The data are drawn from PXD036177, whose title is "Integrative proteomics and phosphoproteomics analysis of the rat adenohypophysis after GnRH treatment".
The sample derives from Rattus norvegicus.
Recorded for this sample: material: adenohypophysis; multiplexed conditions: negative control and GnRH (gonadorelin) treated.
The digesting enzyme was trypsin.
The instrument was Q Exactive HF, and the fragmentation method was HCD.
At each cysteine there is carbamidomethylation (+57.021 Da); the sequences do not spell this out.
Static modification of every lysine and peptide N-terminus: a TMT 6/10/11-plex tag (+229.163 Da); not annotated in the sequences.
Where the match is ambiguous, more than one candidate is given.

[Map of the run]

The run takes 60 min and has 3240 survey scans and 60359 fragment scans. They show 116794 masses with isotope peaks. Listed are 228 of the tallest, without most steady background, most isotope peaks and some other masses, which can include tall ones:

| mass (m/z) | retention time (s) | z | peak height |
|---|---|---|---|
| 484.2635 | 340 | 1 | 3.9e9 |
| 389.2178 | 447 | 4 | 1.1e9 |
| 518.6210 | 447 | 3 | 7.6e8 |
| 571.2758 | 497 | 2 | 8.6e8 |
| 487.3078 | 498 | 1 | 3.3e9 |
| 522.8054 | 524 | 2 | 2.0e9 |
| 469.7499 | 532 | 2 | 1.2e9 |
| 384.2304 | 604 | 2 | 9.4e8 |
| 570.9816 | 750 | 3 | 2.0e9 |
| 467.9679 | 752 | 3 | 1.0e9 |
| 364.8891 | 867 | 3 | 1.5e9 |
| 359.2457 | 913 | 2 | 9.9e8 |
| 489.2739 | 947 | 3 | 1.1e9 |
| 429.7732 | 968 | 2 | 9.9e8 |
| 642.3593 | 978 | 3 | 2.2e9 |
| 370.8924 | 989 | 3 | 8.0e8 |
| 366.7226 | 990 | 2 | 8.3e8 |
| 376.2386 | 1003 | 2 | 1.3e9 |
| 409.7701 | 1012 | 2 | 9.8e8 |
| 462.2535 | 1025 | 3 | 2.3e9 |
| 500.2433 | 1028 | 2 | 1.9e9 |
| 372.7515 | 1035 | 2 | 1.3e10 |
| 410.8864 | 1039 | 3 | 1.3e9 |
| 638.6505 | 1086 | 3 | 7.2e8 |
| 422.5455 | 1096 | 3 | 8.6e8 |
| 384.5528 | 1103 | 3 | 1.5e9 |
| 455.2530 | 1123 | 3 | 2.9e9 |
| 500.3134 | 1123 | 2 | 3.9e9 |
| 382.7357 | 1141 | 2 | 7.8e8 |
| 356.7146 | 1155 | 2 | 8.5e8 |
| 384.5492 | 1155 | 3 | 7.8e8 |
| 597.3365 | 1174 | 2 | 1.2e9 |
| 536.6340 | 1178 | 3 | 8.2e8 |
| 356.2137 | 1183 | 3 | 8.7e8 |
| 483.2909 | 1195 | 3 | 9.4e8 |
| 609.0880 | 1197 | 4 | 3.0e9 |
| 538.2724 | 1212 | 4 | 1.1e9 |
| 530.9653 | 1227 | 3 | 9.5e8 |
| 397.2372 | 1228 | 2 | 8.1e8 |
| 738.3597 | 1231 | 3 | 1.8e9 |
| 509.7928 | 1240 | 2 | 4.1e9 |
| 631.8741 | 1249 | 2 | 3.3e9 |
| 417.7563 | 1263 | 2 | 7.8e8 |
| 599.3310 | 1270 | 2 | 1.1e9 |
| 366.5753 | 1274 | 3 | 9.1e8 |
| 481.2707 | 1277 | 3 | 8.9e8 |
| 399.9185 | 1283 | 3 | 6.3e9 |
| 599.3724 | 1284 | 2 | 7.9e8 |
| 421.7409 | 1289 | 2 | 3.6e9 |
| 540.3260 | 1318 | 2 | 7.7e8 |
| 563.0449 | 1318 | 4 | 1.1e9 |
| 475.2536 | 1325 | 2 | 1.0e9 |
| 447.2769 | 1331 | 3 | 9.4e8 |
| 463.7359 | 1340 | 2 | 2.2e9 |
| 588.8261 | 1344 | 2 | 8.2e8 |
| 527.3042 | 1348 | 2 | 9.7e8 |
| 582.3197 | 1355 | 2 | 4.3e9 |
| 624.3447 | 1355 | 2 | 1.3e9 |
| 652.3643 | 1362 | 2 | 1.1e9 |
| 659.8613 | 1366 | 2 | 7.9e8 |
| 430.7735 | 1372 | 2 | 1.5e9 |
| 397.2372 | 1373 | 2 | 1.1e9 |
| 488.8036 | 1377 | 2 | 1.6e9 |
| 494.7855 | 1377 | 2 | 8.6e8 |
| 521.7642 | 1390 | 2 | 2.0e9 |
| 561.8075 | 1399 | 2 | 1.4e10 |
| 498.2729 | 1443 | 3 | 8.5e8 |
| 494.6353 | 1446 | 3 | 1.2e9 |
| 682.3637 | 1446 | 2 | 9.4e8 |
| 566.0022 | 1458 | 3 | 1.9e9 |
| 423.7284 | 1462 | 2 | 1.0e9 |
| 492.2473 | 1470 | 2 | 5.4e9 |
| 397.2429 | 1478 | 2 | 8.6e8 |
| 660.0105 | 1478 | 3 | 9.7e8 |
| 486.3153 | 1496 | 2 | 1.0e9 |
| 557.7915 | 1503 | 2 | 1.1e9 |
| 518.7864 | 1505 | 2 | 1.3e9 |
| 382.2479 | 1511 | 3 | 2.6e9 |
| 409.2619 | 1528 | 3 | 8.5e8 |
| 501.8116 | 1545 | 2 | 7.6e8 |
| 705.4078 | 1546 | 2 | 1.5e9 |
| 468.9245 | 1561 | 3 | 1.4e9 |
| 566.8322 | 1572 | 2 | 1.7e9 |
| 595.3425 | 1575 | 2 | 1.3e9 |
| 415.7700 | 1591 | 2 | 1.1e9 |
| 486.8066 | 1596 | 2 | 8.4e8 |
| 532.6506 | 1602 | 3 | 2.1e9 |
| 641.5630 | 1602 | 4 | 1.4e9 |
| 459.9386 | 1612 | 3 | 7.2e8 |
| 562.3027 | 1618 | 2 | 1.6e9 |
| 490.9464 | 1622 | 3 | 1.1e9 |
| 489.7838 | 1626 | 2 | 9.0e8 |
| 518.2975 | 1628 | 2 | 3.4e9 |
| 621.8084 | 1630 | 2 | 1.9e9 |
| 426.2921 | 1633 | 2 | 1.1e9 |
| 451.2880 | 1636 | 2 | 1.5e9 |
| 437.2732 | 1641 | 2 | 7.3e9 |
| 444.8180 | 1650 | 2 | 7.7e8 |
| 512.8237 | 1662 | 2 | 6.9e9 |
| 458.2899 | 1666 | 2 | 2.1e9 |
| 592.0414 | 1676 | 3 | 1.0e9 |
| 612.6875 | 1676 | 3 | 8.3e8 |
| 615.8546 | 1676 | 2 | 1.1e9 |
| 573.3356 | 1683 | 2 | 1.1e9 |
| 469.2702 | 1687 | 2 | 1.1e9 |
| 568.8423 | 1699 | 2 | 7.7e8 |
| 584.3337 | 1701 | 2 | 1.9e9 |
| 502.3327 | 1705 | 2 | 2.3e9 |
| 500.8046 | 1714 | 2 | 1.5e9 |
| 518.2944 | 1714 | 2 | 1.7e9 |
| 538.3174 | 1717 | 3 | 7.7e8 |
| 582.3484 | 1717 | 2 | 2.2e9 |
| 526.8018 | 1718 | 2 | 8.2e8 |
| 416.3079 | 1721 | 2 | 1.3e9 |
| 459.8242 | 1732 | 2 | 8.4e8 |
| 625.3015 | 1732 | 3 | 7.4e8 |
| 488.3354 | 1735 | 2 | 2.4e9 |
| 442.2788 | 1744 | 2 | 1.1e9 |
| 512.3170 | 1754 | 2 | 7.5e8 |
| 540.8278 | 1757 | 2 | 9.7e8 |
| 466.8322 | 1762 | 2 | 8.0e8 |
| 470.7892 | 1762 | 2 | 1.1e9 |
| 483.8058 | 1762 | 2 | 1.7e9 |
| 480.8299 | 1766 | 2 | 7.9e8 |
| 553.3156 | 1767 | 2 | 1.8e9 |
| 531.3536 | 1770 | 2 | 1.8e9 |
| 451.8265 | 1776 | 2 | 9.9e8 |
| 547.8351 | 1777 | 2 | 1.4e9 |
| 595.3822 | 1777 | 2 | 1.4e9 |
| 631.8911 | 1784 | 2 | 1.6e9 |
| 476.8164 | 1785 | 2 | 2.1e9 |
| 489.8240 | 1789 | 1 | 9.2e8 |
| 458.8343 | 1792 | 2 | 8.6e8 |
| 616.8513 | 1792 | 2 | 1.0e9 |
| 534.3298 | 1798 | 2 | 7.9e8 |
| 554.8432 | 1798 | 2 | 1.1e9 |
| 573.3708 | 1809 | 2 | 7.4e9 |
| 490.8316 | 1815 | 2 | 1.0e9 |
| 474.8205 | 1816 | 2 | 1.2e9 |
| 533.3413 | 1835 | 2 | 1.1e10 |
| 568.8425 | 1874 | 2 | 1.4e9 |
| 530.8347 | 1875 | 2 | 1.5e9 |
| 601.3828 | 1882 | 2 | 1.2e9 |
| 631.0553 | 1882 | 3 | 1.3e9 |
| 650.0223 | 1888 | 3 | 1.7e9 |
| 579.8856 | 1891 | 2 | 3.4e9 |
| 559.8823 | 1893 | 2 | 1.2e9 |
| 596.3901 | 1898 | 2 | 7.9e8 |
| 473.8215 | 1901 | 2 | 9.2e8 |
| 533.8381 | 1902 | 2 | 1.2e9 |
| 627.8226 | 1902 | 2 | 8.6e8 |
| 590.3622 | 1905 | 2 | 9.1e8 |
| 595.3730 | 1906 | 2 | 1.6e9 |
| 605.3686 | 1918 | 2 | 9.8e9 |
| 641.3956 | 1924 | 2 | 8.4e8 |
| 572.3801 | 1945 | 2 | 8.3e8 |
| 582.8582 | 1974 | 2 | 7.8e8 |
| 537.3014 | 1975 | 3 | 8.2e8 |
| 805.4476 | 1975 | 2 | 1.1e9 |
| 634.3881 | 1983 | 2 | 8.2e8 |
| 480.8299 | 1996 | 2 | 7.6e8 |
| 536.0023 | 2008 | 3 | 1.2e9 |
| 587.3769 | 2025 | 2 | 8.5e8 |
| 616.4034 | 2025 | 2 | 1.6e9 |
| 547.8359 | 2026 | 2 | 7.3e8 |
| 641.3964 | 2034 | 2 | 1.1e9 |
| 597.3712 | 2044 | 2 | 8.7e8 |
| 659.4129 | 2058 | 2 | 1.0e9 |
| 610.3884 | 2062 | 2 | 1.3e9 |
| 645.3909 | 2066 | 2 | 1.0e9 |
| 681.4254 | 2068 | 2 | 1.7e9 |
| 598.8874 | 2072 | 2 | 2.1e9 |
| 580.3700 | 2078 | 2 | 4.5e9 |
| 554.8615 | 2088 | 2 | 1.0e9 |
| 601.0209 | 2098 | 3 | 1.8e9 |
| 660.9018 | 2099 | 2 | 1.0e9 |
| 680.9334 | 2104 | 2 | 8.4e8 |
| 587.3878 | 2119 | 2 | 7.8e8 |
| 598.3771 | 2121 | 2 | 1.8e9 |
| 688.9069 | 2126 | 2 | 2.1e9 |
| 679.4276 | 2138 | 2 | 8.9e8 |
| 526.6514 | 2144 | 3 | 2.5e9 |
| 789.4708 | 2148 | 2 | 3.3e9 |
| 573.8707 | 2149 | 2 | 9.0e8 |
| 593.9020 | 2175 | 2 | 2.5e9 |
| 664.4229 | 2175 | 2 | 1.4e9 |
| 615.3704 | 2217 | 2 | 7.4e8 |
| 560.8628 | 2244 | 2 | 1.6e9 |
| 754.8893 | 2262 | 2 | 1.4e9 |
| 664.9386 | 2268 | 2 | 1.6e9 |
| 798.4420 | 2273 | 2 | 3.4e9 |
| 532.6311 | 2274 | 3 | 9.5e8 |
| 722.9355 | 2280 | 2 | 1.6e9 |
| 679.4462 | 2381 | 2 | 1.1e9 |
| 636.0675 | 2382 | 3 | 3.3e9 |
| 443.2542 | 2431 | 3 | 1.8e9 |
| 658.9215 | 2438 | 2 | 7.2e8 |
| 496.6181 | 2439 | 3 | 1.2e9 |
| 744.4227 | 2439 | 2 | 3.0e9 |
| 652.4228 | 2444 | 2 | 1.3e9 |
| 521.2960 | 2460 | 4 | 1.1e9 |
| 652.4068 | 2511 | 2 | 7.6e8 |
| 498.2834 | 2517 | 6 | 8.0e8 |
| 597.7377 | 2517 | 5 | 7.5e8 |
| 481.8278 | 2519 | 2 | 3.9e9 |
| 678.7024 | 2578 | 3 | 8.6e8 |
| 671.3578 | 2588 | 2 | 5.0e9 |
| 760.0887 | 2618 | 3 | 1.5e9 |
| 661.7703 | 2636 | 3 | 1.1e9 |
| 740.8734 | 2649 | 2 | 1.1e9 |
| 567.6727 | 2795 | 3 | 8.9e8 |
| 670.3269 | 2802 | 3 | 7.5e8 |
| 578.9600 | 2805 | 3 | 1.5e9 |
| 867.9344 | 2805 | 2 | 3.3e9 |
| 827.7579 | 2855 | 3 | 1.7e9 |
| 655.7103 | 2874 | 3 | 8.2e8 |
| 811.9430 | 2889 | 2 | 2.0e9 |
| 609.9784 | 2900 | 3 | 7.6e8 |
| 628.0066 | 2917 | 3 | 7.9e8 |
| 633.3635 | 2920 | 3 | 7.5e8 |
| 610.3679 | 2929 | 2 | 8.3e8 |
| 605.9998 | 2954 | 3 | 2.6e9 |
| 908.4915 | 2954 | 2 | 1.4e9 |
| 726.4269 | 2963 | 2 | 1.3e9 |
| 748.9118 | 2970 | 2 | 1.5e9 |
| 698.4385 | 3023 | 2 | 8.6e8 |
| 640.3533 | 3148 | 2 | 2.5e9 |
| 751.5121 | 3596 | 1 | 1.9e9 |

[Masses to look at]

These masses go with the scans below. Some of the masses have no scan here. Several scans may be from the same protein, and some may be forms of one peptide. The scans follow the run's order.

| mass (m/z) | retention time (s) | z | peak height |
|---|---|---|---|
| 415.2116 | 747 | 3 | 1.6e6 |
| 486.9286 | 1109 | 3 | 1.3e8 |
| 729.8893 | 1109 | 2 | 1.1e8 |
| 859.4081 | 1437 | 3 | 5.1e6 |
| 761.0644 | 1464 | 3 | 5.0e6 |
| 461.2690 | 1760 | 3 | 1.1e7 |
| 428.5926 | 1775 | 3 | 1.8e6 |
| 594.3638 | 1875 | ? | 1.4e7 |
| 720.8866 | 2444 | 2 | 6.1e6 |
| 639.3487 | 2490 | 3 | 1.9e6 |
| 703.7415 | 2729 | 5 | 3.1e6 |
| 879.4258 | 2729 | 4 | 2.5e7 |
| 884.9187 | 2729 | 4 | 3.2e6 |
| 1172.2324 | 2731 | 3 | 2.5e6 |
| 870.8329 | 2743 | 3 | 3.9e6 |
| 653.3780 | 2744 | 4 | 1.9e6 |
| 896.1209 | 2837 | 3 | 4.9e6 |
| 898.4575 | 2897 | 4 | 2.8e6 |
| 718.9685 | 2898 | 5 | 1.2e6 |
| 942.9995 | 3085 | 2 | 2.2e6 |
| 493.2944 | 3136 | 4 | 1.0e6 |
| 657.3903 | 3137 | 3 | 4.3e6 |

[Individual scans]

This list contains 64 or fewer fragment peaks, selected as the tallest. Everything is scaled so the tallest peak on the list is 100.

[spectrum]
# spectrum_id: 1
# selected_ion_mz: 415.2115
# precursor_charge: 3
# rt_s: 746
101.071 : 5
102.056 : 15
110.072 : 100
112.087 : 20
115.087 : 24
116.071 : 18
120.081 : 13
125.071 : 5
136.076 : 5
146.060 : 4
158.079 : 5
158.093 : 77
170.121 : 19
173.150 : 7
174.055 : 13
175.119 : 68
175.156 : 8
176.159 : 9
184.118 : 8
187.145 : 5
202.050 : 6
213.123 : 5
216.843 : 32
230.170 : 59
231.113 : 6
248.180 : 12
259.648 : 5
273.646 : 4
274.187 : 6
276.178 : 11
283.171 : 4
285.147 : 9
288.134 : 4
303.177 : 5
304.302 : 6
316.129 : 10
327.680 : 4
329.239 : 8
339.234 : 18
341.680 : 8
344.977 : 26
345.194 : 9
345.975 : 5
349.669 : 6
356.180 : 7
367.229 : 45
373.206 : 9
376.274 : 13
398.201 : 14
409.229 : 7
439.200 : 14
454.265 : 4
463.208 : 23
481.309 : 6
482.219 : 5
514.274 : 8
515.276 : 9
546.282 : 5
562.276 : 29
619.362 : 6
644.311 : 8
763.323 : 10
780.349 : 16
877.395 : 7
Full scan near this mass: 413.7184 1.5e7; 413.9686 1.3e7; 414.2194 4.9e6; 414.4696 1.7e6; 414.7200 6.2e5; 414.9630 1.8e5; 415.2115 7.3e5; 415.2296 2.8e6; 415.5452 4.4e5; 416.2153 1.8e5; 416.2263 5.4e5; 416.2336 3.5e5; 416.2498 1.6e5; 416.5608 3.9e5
Possible sequences:
#1 HPW[+31.9898]VCQR | 0.90
Annotation:
immonium Q 101.071
immonium H 110.072
immonium R-NH3 112.087
y1-NH3 158.093
y1 175.119
b1++ 184.118
whole tag 230.170
internal-PW[+31.9898]-CO 288.134
y2 303.177
internal-PW[+31.9898] 316.129
a1 339.234
b3++ 341.680
b1 367.229
y6++ 439.200
y3 463.208
y4 562.276
y5-NH3 763.323
y5 780.349
y6 877.395

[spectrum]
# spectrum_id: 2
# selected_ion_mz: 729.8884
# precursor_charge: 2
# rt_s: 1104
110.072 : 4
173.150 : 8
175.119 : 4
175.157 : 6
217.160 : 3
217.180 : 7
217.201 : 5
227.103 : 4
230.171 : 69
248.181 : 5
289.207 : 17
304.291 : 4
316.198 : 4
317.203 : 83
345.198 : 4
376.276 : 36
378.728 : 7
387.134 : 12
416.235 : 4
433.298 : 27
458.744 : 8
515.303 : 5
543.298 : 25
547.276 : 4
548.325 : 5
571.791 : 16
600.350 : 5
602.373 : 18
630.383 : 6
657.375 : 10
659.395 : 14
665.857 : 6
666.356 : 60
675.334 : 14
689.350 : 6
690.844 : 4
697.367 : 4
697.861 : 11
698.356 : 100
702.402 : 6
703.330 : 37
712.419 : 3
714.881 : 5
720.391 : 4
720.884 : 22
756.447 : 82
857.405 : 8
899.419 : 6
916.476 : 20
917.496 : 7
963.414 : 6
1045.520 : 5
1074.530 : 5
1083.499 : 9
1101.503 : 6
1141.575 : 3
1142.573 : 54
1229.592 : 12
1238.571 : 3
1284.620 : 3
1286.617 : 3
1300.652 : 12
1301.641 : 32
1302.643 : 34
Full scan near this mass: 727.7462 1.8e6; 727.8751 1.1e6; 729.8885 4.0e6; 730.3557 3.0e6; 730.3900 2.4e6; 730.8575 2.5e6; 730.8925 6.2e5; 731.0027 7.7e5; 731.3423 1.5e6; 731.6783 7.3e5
Possible sequences:
#1 SPECPGPEK | 0.99
Annotation:
internal-PE 227.103
whole tag 230.171
a1 289.207
b1 317.203
y1 376.276
y5++ 378.728
internal-PEC 387.134
y6++ 458.744
a3 515.303
b3 543.298
y8++ 571.791
y3 602.373
y4 659.395
a4 675.334
b4 703.330
precursor-H2O++ 720.884
y5 756.447
b6 857.405
y6 916.476
y7 1045.520
b8 1083.499
y8 1142.573

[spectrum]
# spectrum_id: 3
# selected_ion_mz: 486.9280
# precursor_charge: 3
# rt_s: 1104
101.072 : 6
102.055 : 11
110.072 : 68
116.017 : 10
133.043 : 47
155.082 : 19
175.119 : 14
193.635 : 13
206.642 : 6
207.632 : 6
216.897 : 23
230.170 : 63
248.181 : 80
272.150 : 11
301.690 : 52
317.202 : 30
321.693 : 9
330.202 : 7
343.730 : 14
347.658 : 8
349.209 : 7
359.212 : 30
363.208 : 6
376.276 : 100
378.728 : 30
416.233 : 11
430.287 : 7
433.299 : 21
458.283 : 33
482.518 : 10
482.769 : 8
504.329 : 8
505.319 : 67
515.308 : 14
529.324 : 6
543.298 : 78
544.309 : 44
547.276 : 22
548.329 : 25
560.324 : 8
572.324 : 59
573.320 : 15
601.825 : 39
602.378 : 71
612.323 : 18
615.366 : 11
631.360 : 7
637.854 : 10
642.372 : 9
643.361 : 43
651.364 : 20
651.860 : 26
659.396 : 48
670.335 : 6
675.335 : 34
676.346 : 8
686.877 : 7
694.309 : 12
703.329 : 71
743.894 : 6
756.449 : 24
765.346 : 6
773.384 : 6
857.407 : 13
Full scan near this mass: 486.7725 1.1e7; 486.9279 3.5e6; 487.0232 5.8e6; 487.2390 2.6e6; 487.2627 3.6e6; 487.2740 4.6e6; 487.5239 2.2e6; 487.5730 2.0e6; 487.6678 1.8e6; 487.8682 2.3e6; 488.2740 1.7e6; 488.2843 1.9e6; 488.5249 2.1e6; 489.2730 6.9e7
Same neutral mass as scan 2, at another charge and at about the same time. Shared peaks include scan 2's b3, b4, b6, y1, y3, y4, y5 and y5++.
Possible sequences:
#1 SPECPGPEK | 0.99
Annotation:
immonium E 102.055
immonium C(cam) 133.043
whole tag 230.170
y3++ 301.690
b1 317.202
y4++ 330.202
y1 376.276
y5++ 378.728
y2 505.319
a3 515.308
b3 543.298
y3 602.378
y4-NH3 642.372
y4 659.396
a4 675.335
b4 703.329
y5 756.449
b6 857.407

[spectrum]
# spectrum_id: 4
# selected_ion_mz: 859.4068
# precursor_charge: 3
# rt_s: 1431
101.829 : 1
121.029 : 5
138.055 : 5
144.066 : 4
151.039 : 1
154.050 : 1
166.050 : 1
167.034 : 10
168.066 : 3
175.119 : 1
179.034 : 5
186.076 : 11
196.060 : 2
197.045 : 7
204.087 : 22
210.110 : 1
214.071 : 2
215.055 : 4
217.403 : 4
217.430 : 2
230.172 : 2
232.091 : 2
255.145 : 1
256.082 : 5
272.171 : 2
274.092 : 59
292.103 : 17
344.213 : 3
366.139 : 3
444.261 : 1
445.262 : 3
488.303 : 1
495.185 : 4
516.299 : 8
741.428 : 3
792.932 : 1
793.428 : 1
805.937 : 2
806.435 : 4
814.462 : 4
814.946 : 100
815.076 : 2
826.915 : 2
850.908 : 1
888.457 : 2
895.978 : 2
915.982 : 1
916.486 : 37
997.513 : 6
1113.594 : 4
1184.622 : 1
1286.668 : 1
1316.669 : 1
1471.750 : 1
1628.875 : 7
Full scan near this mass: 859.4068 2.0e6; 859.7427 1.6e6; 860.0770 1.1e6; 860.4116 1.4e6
Possible sequences:
#1 NTAPTSSPSITAPR with O-linked sugar of composition HexNAc1Hex1NeuAc2 (+947.323 Da) (unlocalised) | 0.90
Annotation:
ox HexNAc fragment 138.055
ox HexNAc fragment 144.066
ox HexNAc-2H2O 168.066
y1 175.119
ox HexNAc-H2O 186.076
ox HexNAc 204.087
whole tag 230.172
y2-NH3 255.145
y2 272.171
ox NeuAc-H2O 274.092
ox NeuAc 292.103
b1 344.213
ox HexHexNAc 366.139
y4 444.261
b2 445.262
a3 488.303
b3 516.299
y7 741.428
Y0++ 814.946
b7 888.457
Y1++ 916.486
y11 1113.594
y12 1184.622
b11 1286.668
Y0 1628.875

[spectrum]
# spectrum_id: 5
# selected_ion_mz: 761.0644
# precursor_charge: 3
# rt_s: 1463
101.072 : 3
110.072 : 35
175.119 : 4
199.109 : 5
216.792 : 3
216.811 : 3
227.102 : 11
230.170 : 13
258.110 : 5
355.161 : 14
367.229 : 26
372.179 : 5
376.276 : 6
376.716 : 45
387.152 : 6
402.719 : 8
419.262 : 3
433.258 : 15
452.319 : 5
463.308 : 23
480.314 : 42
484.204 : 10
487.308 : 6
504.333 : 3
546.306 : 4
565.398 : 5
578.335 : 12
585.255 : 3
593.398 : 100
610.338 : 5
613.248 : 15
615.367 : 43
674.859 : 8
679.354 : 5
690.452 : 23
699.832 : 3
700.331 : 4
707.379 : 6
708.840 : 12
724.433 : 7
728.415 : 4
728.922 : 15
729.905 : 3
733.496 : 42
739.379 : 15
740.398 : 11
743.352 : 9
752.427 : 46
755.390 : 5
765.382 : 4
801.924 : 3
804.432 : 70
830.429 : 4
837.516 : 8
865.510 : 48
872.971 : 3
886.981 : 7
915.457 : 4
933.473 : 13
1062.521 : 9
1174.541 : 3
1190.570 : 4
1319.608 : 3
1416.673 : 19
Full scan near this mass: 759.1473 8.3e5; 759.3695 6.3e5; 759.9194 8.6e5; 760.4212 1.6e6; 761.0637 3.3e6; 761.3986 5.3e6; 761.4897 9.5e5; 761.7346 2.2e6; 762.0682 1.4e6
Possible sequences:
#1 GSIQHLPEQEEPEDSK | 0.99
Annotation:
immonium Q 101.072
immonium H 110.072
internal-PE-CO 199.109
internal-PE 227.102
whole tag 230.170
internal-EQ 258.110
internal-PEQ 355.161
y1 376.276
b5++ 376.716
internal-EQE 387.152
y5++ 402.719
b6++ 433.258
y2 463.308
internal-PEQE 484.204
b3 487.308
b8++ 546.306
y3 578.335
b9++ 610.338
internal-PEQEE 613.248
b4 615.367
b10++ 674.859
y10-H2O++ 699.832
y10-NH3++ 700.331
y4 707.379
y10++ 708.840
a5 724.433
b11++ 739.379
b5 752.427
precursor-NH3+++ 755.390
y11++ 765.382
y5 804.432
a6 837.516
b6 865.510
y6-H2O 915.457
y6 933.473
y7 1062.521
y8 1190.570
y9 1319.608
y10 1416.673

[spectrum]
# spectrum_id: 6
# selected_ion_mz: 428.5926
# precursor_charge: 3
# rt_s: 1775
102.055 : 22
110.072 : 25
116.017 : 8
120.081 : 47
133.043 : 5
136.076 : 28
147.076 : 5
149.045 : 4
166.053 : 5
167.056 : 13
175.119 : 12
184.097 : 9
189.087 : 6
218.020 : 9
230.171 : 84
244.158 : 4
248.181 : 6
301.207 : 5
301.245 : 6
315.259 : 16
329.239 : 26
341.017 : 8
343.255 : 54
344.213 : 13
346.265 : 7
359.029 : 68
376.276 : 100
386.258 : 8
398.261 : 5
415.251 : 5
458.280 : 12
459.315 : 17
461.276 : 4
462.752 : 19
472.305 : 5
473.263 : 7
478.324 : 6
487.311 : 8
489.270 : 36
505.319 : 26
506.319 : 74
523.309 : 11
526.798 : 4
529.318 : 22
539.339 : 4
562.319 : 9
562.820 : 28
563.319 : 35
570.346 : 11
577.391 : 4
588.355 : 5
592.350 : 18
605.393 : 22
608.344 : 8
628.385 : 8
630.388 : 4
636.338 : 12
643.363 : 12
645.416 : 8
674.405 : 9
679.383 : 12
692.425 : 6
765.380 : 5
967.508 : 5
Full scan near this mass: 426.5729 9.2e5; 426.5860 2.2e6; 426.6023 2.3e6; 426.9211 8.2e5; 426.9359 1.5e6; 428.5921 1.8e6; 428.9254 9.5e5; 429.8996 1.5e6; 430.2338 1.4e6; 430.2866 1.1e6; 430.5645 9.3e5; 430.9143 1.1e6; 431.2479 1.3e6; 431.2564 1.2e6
Possible sequences:
#1 LYVSSEK | 0.99
Annotation:
immonium E 102.055
immonium Y 136.076
whole tag 230.171
y2-H2O++ 244.158
a1 315.259
b1 343.255
y1 376.276
y6-NH3++ 462.752
a2 478.324
y2-H2O 487.311
y2 505.319
b2 506.319
a3 577.391
y3 592.350
b4-H2O 674.405
y4 679.383
b4 692.425

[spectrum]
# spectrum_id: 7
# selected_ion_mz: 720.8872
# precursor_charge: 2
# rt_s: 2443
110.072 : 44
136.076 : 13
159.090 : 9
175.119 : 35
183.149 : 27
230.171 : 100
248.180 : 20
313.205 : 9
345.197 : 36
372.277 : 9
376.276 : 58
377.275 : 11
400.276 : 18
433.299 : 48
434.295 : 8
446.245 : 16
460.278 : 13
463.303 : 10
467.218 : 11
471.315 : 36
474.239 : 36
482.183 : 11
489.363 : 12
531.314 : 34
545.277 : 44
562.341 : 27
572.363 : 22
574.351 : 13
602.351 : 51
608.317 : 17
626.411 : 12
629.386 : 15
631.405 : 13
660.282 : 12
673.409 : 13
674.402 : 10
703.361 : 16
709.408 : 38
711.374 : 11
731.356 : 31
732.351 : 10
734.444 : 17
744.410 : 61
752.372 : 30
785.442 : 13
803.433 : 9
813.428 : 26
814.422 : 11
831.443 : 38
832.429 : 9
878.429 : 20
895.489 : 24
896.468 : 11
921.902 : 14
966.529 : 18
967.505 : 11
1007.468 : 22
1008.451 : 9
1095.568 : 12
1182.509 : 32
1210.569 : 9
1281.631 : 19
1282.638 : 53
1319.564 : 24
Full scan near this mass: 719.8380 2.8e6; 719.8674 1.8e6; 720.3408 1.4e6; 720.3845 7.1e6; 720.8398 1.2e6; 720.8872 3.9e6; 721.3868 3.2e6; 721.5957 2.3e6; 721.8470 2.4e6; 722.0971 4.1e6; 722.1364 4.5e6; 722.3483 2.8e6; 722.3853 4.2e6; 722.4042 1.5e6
Possible sequences:
#1 DEAWFEGK isolated at M+1 | 0.99
Annotation:
immonium W 159.090
whole tag 230.171
b1 345.197
y1 376.276
y2 433.299
a2 446.245
b2 474.239
b3 545.277
y3 562.341
a4 703.361
y4 709.408
precursor-H2O++ 711.374
b4 731.356
b5 878.429
y5 895.489
y6 966.529
b6 1007.468
y7 1095.568

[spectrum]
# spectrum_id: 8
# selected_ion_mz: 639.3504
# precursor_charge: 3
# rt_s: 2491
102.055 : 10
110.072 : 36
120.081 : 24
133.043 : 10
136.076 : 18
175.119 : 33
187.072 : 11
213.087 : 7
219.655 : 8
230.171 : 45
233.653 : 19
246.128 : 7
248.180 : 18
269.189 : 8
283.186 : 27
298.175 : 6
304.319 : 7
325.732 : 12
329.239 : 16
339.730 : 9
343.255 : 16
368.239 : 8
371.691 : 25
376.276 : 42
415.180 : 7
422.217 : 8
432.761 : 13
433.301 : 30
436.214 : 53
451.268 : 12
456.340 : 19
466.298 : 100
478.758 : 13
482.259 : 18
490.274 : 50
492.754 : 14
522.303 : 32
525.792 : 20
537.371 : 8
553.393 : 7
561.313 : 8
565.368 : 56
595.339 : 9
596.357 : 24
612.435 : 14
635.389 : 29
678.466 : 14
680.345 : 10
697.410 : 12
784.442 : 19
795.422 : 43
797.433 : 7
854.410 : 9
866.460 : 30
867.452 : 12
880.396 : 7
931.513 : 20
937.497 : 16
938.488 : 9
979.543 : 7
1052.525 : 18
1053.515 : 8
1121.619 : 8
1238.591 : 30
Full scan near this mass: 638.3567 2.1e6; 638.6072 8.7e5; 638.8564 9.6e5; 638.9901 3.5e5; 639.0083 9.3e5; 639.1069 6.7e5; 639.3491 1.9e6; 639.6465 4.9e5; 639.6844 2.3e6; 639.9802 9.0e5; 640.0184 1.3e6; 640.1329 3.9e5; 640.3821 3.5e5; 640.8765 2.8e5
Possible sequences:
#1 VHVIGEDAACIAYIR | 0.99
Annotation:
immonium E 102.055
immonium H 110.072
immonium C(cam) 133.043
immonium Y 136.076
y1 175.119
internal-GE 187.072
whole tag 230.171
b2++ 233.653
b3++ 283.186
b1 329.239
b4++ 339.730
b5++ 368.239
internal-IGED 415.180
b6++ 432.761
y3 451.268
b2 466.298
b7++ 490.274
y4 522.303
b8++ 525.792
a3 537.371
b9++ 561.313
b3 565.368
y5 635.389
y6 795.422
y7 866.460
y8 937.497
b7 979.543
y9 1052.525
b9 1121.619
y11 1238.591

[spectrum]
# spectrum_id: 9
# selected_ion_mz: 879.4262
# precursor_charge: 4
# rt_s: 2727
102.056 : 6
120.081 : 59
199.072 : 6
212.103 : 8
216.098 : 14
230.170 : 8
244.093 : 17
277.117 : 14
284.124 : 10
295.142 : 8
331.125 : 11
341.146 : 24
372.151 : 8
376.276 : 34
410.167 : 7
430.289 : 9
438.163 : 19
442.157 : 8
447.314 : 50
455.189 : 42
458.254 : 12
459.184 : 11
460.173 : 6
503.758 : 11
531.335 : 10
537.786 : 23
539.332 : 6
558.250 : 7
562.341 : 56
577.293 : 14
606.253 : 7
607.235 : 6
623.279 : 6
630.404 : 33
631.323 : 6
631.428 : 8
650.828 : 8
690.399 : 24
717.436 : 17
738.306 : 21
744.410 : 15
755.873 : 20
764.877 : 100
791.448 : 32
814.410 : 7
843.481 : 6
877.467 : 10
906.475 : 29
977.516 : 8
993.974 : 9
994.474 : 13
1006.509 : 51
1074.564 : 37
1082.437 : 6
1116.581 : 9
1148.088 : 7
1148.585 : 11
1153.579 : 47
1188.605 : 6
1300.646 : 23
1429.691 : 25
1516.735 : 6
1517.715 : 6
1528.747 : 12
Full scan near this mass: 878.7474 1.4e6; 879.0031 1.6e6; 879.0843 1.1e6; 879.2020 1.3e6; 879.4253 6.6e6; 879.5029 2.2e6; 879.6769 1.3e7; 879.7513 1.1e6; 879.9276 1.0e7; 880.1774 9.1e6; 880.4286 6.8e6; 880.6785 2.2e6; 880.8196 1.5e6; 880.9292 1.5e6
Possible sequences:
#1 TVTVSCEFFESQDQVPGGENPADTQDAK | 0.99
Annotation:
immonium E 102.056
immonium F 120.081
internal-NP 212.103
internal-SQ 216.098
whole tag 230.170
internal-QD 244.093
internal-EF 277.117
internal-PAD 284.124
internal-FF 295.142
internal-SQD 331.125
internal-ENP 341.146
internal-QDQ 372.151
y1 376.276
b2 430.289
y2 447.314
internal-PGGEN 455.189
internal-SQDQ 459.184
b3 531.335
y8++ 537.786
y3 562.341
b4 630.404
y4 690.399
b5 717.436
y13-H2O++ 755.873
y13++ 764.877
y5 791.448
y14++ 814.410
b6 877.467
y6 906.475
y7 977.516
b7 1006.509
y8 1074.564
b8 1153.579
y9 1188.605
b9 1300.646
b10 1429.691
b11 1516.735
y13 1528.747

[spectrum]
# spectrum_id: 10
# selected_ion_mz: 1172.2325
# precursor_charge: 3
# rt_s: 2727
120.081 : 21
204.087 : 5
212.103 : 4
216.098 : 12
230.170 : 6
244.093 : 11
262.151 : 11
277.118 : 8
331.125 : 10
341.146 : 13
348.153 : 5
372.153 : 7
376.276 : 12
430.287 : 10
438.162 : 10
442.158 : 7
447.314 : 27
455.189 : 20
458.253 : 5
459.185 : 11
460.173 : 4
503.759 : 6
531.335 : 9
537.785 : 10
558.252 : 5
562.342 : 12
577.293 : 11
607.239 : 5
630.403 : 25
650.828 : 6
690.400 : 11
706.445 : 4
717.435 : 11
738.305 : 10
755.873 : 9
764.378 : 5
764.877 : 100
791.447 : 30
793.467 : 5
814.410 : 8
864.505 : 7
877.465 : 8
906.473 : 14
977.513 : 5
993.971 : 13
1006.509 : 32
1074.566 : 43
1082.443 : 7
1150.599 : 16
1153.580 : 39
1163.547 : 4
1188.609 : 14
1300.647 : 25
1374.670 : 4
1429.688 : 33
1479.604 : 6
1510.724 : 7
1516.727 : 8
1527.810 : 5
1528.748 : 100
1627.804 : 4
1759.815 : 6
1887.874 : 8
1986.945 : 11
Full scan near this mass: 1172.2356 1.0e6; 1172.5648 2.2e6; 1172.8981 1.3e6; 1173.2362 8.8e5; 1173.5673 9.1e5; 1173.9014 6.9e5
Same neutral mass as scan 9, at another charge and at about the same time. Recurring here: scan 9's y6, y7, y8, y8++, y9, y13, y13++ and y14++.
Possible sequences:
#1 TVTVSCEFFESQDQVPGGENPADTQDAK | 0.99
Annotation:
immonium F 120.081
internal-NP 212.103
internal-SQ 216.098
whole tag 230.170
internal-QD 244.093
internal-EF 277.118
internal-SQD 331.125
internal-ENP 341.146
internal-QDQ 372.153
y1 376.276
b2 430.287
y2 447.314
internal-PGGEN 455.189
internal-SQDQ 459.185
b3 531.335
y8++ 537.785
y3 562.342
b4 630.403
y4 690.400
b5 717.435
y13-H2O++ 755.873
y13++ 764.877
y5 791.447
y14++ 814.410
b6 877.465
y6 906.473
y7 977.513
b7 1006.509
y8 1074.566
b8 1153.580
y9 1188.609
b9 1300.647
y11 1374.670
b10 1429.688
y13-H2O 1510.724
b11 1516.727
y13 1528.748
y14 1627.804
b13 1759.815
b14 1887.874
b15 1986.945

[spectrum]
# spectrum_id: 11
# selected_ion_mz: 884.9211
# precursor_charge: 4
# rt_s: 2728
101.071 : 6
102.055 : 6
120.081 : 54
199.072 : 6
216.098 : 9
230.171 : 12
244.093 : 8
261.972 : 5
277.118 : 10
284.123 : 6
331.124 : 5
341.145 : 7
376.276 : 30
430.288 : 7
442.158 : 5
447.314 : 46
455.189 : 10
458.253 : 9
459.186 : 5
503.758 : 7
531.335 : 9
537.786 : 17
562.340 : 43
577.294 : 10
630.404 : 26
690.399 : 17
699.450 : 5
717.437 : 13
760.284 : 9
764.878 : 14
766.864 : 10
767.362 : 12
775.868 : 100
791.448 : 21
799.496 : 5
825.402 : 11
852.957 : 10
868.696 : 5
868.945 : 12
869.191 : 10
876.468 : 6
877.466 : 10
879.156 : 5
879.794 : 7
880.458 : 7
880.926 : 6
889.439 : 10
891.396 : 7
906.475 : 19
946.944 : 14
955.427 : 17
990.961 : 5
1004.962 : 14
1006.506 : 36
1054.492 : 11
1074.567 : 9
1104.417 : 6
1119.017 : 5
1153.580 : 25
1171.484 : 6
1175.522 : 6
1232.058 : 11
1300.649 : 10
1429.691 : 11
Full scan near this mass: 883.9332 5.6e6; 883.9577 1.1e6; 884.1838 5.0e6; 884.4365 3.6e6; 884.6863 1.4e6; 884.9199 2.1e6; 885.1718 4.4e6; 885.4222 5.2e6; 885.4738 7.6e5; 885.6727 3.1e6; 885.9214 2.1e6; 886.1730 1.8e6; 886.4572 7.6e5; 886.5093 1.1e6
Possible sequences: unidentified

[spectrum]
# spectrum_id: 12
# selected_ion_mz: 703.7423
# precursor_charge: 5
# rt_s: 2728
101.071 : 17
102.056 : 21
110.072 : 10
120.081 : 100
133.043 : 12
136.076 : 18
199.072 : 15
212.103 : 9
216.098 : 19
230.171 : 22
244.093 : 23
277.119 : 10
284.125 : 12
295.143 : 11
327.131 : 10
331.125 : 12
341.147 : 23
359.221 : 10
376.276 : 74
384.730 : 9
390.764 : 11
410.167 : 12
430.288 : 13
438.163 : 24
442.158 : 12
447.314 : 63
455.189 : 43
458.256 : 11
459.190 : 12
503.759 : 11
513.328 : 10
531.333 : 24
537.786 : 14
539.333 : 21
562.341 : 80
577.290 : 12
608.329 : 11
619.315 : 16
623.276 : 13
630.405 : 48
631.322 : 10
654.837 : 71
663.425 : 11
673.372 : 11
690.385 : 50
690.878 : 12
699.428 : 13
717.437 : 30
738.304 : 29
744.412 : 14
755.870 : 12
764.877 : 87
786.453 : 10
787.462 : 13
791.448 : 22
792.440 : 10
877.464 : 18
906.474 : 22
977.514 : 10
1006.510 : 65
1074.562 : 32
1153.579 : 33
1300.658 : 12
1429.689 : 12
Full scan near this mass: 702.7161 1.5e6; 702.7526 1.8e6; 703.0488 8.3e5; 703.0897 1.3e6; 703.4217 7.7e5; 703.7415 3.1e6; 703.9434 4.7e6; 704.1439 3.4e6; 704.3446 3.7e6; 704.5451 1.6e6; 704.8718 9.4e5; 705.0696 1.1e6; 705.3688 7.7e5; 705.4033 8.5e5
The same neutral mass as scan 10, in a different charge state and at about the same time. The peaks in common include scan 10's y2, y3, y5, y6, y7, y8, y8++ and y13++.
Possible sequences:
#1 TVTVSCEFFESQDQVPGGENPADTQDAK | 0.99
Annotation:
immonium Q 101.071
immonium E 102.056
immonium F 120.081
immonium C(cam) 133.043
internal-NP 212.103
internal-SQ 216.098
whole tag 230.171
internal-QD 244.093
internal-EF 277.119
internal-PAD 284.125
internal-FF 295.143
internal-SQD 331.125
internal-ENP 341.147
y1 376.276
b2 430.288
y2 447.314
internal-PGGEN 455.189
b3-H2O 513.328
b3 531.333
y8++ 537.786
y3 562.341
b4 630.405
y4-NH3 673.372
b5-H2O 699.428
b5 717.437
y13-H2O++ 755.870
y13++ 764.877
y5 791.448
b6 877.464
y6 906.474
y7 977.514
b7 1006.510
y8 1074.562
b8 1153.579
b9 1300.658
b10 1429.689

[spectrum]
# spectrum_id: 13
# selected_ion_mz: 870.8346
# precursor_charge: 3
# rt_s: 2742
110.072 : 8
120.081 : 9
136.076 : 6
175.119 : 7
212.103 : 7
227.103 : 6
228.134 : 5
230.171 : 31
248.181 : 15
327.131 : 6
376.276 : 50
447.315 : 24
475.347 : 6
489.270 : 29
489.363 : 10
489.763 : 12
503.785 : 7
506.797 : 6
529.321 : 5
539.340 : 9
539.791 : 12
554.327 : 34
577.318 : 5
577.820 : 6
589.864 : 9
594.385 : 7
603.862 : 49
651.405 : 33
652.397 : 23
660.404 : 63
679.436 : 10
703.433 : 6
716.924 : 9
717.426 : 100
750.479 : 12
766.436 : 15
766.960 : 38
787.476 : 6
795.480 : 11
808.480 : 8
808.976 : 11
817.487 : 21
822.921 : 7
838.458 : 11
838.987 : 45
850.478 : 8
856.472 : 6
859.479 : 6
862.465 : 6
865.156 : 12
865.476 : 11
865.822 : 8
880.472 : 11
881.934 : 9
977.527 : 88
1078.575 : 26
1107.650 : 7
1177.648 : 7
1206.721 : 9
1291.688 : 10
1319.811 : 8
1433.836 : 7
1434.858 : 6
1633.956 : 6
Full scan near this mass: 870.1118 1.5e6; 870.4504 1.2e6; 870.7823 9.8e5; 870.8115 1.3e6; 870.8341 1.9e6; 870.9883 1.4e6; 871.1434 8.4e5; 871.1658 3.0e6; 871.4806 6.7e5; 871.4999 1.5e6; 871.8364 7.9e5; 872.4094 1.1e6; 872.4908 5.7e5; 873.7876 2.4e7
Possible sequences:
#1 KVYEEVLNVTPNDGFAK | 0.99
Annotation:
immonium F 120.081
immonium Y 136.076
internal-PN 212.103
internal-LN 228.134
whole tag 230.171
internal-PND 327.131
y1 376.276
y2 447.315
y7++ 489.270
y8++ 539.791
b5++ 554.327
y3 594.385
b6++ 603.862
y4 651.405
b7++ 660.404
b8++ 717.426
y5 766.436
b9++ 766.960
b10-H2O++ 808.480
b10-NH3++ 808.976
b10++ 817.487
y6-H2O 862.465
precursor-NH3+++ 865.156
y6 880.472
y7 977.527
y8 1078.575
b5 1107.650
y9 1177.648
b6 1206.721
y10 1291.688
b7 1319.811
b8 1433.836
b10 1633.956

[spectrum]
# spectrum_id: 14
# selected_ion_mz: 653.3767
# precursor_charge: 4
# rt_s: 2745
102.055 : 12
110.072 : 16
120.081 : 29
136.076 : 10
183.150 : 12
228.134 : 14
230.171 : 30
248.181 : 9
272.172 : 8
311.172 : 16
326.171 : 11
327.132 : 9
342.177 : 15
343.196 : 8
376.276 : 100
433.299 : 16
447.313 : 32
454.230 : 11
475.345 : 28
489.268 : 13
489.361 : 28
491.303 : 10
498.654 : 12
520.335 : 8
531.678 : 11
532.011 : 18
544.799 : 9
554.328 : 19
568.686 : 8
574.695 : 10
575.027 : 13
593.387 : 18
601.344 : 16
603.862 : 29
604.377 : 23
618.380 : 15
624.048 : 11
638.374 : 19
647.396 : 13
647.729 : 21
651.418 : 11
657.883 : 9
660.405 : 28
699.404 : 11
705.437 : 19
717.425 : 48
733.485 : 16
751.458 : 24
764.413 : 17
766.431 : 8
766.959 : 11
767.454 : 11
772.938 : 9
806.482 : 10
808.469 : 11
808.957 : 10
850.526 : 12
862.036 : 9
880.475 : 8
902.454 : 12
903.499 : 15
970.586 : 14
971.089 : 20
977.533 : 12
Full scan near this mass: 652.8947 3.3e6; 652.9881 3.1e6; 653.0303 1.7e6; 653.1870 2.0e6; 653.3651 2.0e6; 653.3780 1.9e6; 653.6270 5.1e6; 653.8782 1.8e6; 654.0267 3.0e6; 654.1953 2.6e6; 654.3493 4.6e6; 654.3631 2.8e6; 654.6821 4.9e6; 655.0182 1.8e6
The same neutral mass as scan 13, in a different charge state and at about the same time. Shared peaks include scan 13's b8++, b9++, y1, y2, y5, y6, y7 and y7++.
Possible sequences:
#1 KVYEEVLNVTPNDGFAK | 0.99
Annotation:
immonium E 102.055
immonium F 120.081
immonium Y 136.076
whole tag 230.171
internal-PND 327.132
y1 376.276
y2 447.313
y7++ 489.268
b5++ 554.328
b6++ 603.862
b7++ 660.405
b8++ 717.425
y5 766.431
b9++ 766.959
b9++ isotope 767.454
y6 880.475
y7 977.533

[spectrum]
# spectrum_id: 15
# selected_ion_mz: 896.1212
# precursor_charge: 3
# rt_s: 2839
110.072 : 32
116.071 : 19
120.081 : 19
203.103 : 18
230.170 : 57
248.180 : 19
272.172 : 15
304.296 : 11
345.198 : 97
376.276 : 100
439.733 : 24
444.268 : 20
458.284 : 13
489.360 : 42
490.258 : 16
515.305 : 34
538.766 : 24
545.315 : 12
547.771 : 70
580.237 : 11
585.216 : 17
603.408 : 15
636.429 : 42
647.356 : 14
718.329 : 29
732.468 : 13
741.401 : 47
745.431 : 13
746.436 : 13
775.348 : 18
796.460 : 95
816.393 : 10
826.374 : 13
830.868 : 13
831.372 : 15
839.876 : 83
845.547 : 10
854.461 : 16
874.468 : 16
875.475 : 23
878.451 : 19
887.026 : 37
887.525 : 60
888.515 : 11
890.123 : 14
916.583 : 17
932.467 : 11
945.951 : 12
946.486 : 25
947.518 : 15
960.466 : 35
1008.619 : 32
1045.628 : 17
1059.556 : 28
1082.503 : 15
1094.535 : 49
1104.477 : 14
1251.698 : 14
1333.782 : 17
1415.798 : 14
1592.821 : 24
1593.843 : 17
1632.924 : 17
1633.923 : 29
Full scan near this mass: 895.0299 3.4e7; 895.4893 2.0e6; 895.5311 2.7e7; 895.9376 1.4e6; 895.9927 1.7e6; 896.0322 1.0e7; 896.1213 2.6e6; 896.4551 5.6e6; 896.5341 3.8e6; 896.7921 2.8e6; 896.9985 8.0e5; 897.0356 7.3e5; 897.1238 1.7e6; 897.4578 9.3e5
Possible sequences:
#1 N[+0.9840]GLPEHTDPEDNEIVCFLK | 0.98
Annotation:
immonium H 110.072
immonium F 120.081
whole tag 230.170
b1 345.198
y1 376.276
b6++ 439.733
y2 489.360
b7++ 490.258
b3 515.305
b8-H2O++ 538.766
b8++ 547.771
internal-PEHTD 580.237
internal-PEDNE 585.216
y3 636.429
b11++ 718.329
b5 741.401
b12++ 775.348
y4 796.460
b13-H2O++ 830.868
b13-H2O++ isotope 831.372
b13++ 839.876
b6 878.451
precursor-H2O+++ 890.123
b15++ 945.951
y6 1008.619
b8 1094.535
y8 1251.698
y11 1592.821

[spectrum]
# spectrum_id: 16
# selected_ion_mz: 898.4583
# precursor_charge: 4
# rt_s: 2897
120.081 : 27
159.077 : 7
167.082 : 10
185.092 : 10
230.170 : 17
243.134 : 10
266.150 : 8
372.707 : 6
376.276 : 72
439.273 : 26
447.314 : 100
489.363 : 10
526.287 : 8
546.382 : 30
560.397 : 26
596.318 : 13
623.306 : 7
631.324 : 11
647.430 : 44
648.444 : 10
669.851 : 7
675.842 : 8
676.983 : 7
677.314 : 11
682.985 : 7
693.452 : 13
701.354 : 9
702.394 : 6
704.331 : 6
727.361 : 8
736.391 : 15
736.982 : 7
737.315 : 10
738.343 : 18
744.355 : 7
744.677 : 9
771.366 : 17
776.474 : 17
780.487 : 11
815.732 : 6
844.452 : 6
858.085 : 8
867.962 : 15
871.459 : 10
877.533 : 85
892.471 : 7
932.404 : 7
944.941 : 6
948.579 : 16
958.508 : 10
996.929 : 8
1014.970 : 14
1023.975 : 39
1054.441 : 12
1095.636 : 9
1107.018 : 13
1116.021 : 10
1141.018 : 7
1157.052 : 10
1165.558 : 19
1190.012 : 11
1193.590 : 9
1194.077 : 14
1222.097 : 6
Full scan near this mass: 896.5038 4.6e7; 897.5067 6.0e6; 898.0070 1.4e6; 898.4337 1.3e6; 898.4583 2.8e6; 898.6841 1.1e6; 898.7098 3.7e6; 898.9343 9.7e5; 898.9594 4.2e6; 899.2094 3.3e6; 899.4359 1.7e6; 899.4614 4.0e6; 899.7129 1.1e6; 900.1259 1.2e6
Possible sequences:
#1 IHSMCPDCPHPVDLSAPSVLEAATESLAK | 0.90
Annotation:
internal-SA 159.077
internal-PS-H2O 167.082
internal-PS 185.092
whole tag 230.170
internal-LE 243.134
y1 376.276
y2 447.314
internal-PSVLE 526.287
y3 560.397
y4 647.430
b16+++ 682.985
b18+++ 744.355
y5 776.474
b21+++ 858.085
b14++ 944.941
b16-H2O++ 1014.970
b16++ 1023.975
b18-H2O++ 1107.018
b18++ 1116.021
b19++ 1165.558
b20++ 1222.097

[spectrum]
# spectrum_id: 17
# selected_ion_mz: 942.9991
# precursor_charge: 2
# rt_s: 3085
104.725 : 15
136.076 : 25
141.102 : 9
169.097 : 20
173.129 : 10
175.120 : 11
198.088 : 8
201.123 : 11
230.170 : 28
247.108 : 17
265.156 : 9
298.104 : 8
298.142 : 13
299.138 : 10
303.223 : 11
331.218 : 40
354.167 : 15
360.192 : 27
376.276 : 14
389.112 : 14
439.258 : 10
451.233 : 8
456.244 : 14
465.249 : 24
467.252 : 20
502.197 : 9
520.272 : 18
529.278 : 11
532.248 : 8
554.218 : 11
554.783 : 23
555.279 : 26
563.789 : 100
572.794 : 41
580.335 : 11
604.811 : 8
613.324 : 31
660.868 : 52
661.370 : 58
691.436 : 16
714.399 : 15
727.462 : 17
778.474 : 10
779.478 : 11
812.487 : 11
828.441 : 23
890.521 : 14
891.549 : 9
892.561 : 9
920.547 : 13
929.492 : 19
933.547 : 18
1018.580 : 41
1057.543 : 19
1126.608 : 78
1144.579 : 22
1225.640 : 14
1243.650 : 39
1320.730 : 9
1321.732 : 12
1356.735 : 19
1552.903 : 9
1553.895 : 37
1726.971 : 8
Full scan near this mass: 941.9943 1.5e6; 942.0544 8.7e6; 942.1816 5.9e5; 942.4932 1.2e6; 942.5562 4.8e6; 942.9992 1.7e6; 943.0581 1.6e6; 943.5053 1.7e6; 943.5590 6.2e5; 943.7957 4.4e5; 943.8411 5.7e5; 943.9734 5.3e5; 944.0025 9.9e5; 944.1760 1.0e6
Possible sequences:
#1 LNQENTQSVIYTVF | 0.99
Annotation:
immonium Y 136.076
whole tag 230.170
y2 265.156
b4 714.399
b5 828.441
b6 929.492
b7 1057.543
b8 1144.579
b9-H2O 1225.640
b9 1243.650
b10 1356.735

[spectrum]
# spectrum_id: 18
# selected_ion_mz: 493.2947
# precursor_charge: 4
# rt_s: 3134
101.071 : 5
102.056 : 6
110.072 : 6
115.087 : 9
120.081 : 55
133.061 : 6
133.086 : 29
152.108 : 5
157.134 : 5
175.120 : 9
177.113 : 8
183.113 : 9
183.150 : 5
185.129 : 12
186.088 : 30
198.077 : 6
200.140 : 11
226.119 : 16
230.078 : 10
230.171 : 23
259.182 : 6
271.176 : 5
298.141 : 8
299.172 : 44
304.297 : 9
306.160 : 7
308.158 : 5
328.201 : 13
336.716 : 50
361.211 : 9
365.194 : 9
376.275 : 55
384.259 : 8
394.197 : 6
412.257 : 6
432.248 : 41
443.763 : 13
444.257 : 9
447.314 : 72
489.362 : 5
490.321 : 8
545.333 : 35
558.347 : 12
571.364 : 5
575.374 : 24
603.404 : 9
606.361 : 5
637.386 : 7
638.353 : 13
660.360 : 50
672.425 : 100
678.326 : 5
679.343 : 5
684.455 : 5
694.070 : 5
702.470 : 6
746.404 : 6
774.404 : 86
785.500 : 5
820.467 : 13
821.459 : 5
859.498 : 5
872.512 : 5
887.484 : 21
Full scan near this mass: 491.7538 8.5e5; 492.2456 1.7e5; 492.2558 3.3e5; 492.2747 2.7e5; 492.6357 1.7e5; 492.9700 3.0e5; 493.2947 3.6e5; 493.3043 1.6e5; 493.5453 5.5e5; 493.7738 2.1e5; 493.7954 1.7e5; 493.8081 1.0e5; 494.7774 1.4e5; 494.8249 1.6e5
Possible sequences:
#1 MALDNLLANLPQAK | 0.99
Annotation:
immonium Q 101.071
internal-AL-CO 157.134
internal-AL 185.129
internal-AN 186.088
internal-PQ 226.119
internal-DN 230.078
whole tag 230.171
internal-LAN 299.172
y4-NH3++ 328.201
y4++ 336.716
b1 361.211
y1 376.275
internal-NLLA 412.257
b2 432.248
y2 447.314
b3 545.333
y3-NH3 558.347
y3 575.374
b4 660.360
y4 672.425
a5 746.404
b5 774.404
a6 859.498
b6 887.484

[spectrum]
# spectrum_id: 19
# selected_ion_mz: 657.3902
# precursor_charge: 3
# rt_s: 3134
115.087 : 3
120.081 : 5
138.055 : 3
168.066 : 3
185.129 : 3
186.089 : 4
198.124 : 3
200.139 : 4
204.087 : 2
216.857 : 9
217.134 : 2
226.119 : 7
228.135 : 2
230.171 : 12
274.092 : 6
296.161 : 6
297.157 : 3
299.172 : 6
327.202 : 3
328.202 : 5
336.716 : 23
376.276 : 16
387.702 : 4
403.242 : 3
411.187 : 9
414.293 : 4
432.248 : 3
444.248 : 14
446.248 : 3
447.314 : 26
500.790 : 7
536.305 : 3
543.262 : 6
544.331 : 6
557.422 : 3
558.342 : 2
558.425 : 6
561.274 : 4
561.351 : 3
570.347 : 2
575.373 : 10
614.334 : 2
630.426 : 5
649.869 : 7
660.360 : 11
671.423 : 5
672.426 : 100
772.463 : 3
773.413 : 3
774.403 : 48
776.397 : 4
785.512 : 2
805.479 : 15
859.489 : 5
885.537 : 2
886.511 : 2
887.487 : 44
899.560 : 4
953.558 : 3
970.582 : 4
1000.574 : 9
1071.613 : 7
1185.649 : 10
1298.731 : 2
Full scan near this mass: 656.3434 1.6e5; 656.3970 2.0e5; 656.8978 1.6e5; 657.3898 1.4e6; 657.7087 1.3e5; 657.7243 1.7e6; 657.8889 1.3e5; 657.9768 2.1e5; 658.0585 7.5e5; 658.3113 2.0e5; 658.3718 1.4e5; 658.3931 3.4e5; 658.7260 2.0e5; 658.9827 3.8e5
The same neutral mass as scan 18, in a different charge state and at about the same time. The peaks in common include scan 18's b4, b5, b6, y1, y2, y3, y4 and y4++.
Possible sequences:
#1 MALDNLLANLPQAK | 0.99
Annotation:
internal-AL 185.129
internal-AN 186.089
internal-PQ-CO 198.124
internal-NL-CO 200.139
internal-PQ 226.119
internal-NL 228.135
whole tag 230.171
internal-PQA 297.157
internal-LAN 299.172
y4-NH3++ 328.202
y4++ 336.716
y1 376.276
b2 432.248
y2 447.314
y3-NH3 558.342
y3 575.373
b4 660.360
y4 672.426
b5 774.403
y5 785.512
y13++ 805.479
a6 859.489
b6 887.487
y6 899.560
y7-NH3 953.558
y7 970.582
b7 1000.574
b8 1071.613
b9 1185.649
b10 1298.731

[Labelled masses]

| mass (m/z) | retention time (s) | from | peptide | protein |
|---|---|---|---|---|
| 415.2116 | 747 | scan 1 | HPW[+31.9898]VCQR | Camk2b (or a close relative) |
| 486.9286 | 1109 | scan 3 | SPECPGPEK | Fetub |
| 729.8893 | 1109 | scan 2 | SPECPGPEK | Fetub |
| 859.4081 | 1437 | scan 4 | NTAPTSSPSITAPR plus O-linked sugar of composition HexNAc1Hex1NeuAc2 (+947.323 Da), site not determined | Fetub |
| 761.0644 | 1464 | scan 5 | GSIQHLPEQEEPEDSK | Fetub |
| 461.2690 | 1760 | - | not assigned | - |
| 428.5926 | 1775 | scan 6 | LYVSSEK | Gapvd1 |
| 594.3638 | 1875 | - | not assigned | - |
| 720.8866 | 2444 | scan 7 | DEAWFEGK isolated at M+1 | Qng1 |
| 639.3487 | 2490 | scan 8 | VHVIGEDAACIAYIR | Camk2b (or a close relative) |
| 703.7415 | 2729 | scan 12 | TVTVSCEFFESQDQVPGGENPADTQDAK | Fetub |
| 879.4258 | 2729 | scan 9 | TVTVSCEFFESQDQVPGGENPADTQDAK | Fetub |
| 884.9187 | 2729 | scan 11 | not assigned | - |
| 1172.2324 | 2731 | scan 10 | TVTVSCEFFESQDQVPGGENPADTQDAK | Fetub |
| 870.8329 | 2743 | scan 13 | KVYEEVLNVTPNDGFAK | Asph |
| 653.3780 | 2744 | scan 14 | KVYEEVLNVTPNDGFAK | Asph |
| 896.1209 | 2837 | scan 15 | N[+0.9840]GLPEHTDPEDNEIVCFLK | Gapvd1 |
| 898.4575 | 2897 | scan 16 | IHSMCPDCPHPVDLSAPSVLEAATESLAK | Fetub |
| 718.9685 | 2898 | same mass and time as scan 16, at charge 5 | IHSMCPDCPHPVDLSAPSVLEAATESLAK | Fetub |
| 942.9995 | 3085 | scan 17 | LNQENTQSVIYTVF | Gapvd1 |
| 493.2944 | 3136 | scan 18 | MALDNLLANLPQAK | Gapvd1 |
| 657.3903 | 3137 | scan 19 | MALDNLLANLPQAK | Gapvd1 |

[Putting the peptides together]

- Scans 1 and 8: 2 peptides of Calcium/calmodulin-dependent protein kinase type II subunit beta (Camk2b, P08413). These scans cover residues 269-275 and 483-497 of its 542 residues. Each could also come from a close relative.
- Scans 2, 3, 4, 5, 9, 10, 12 and 16: 5 peptides of Fetuin-B (Fetub, Q9QX79). These scans cover residues 150-178, 255-282, 288-317 and 366-374 of its 378 residues.
- Scans 6, 15, 17, 18 and 19: 4 peptides of GTPase activating protein and VPS9 domains 1 (Gapvd1, A0A8I5Y674). These scans cover residues 18-24, 120-133, 435-448 and 1124-1142 of its 1457 residues.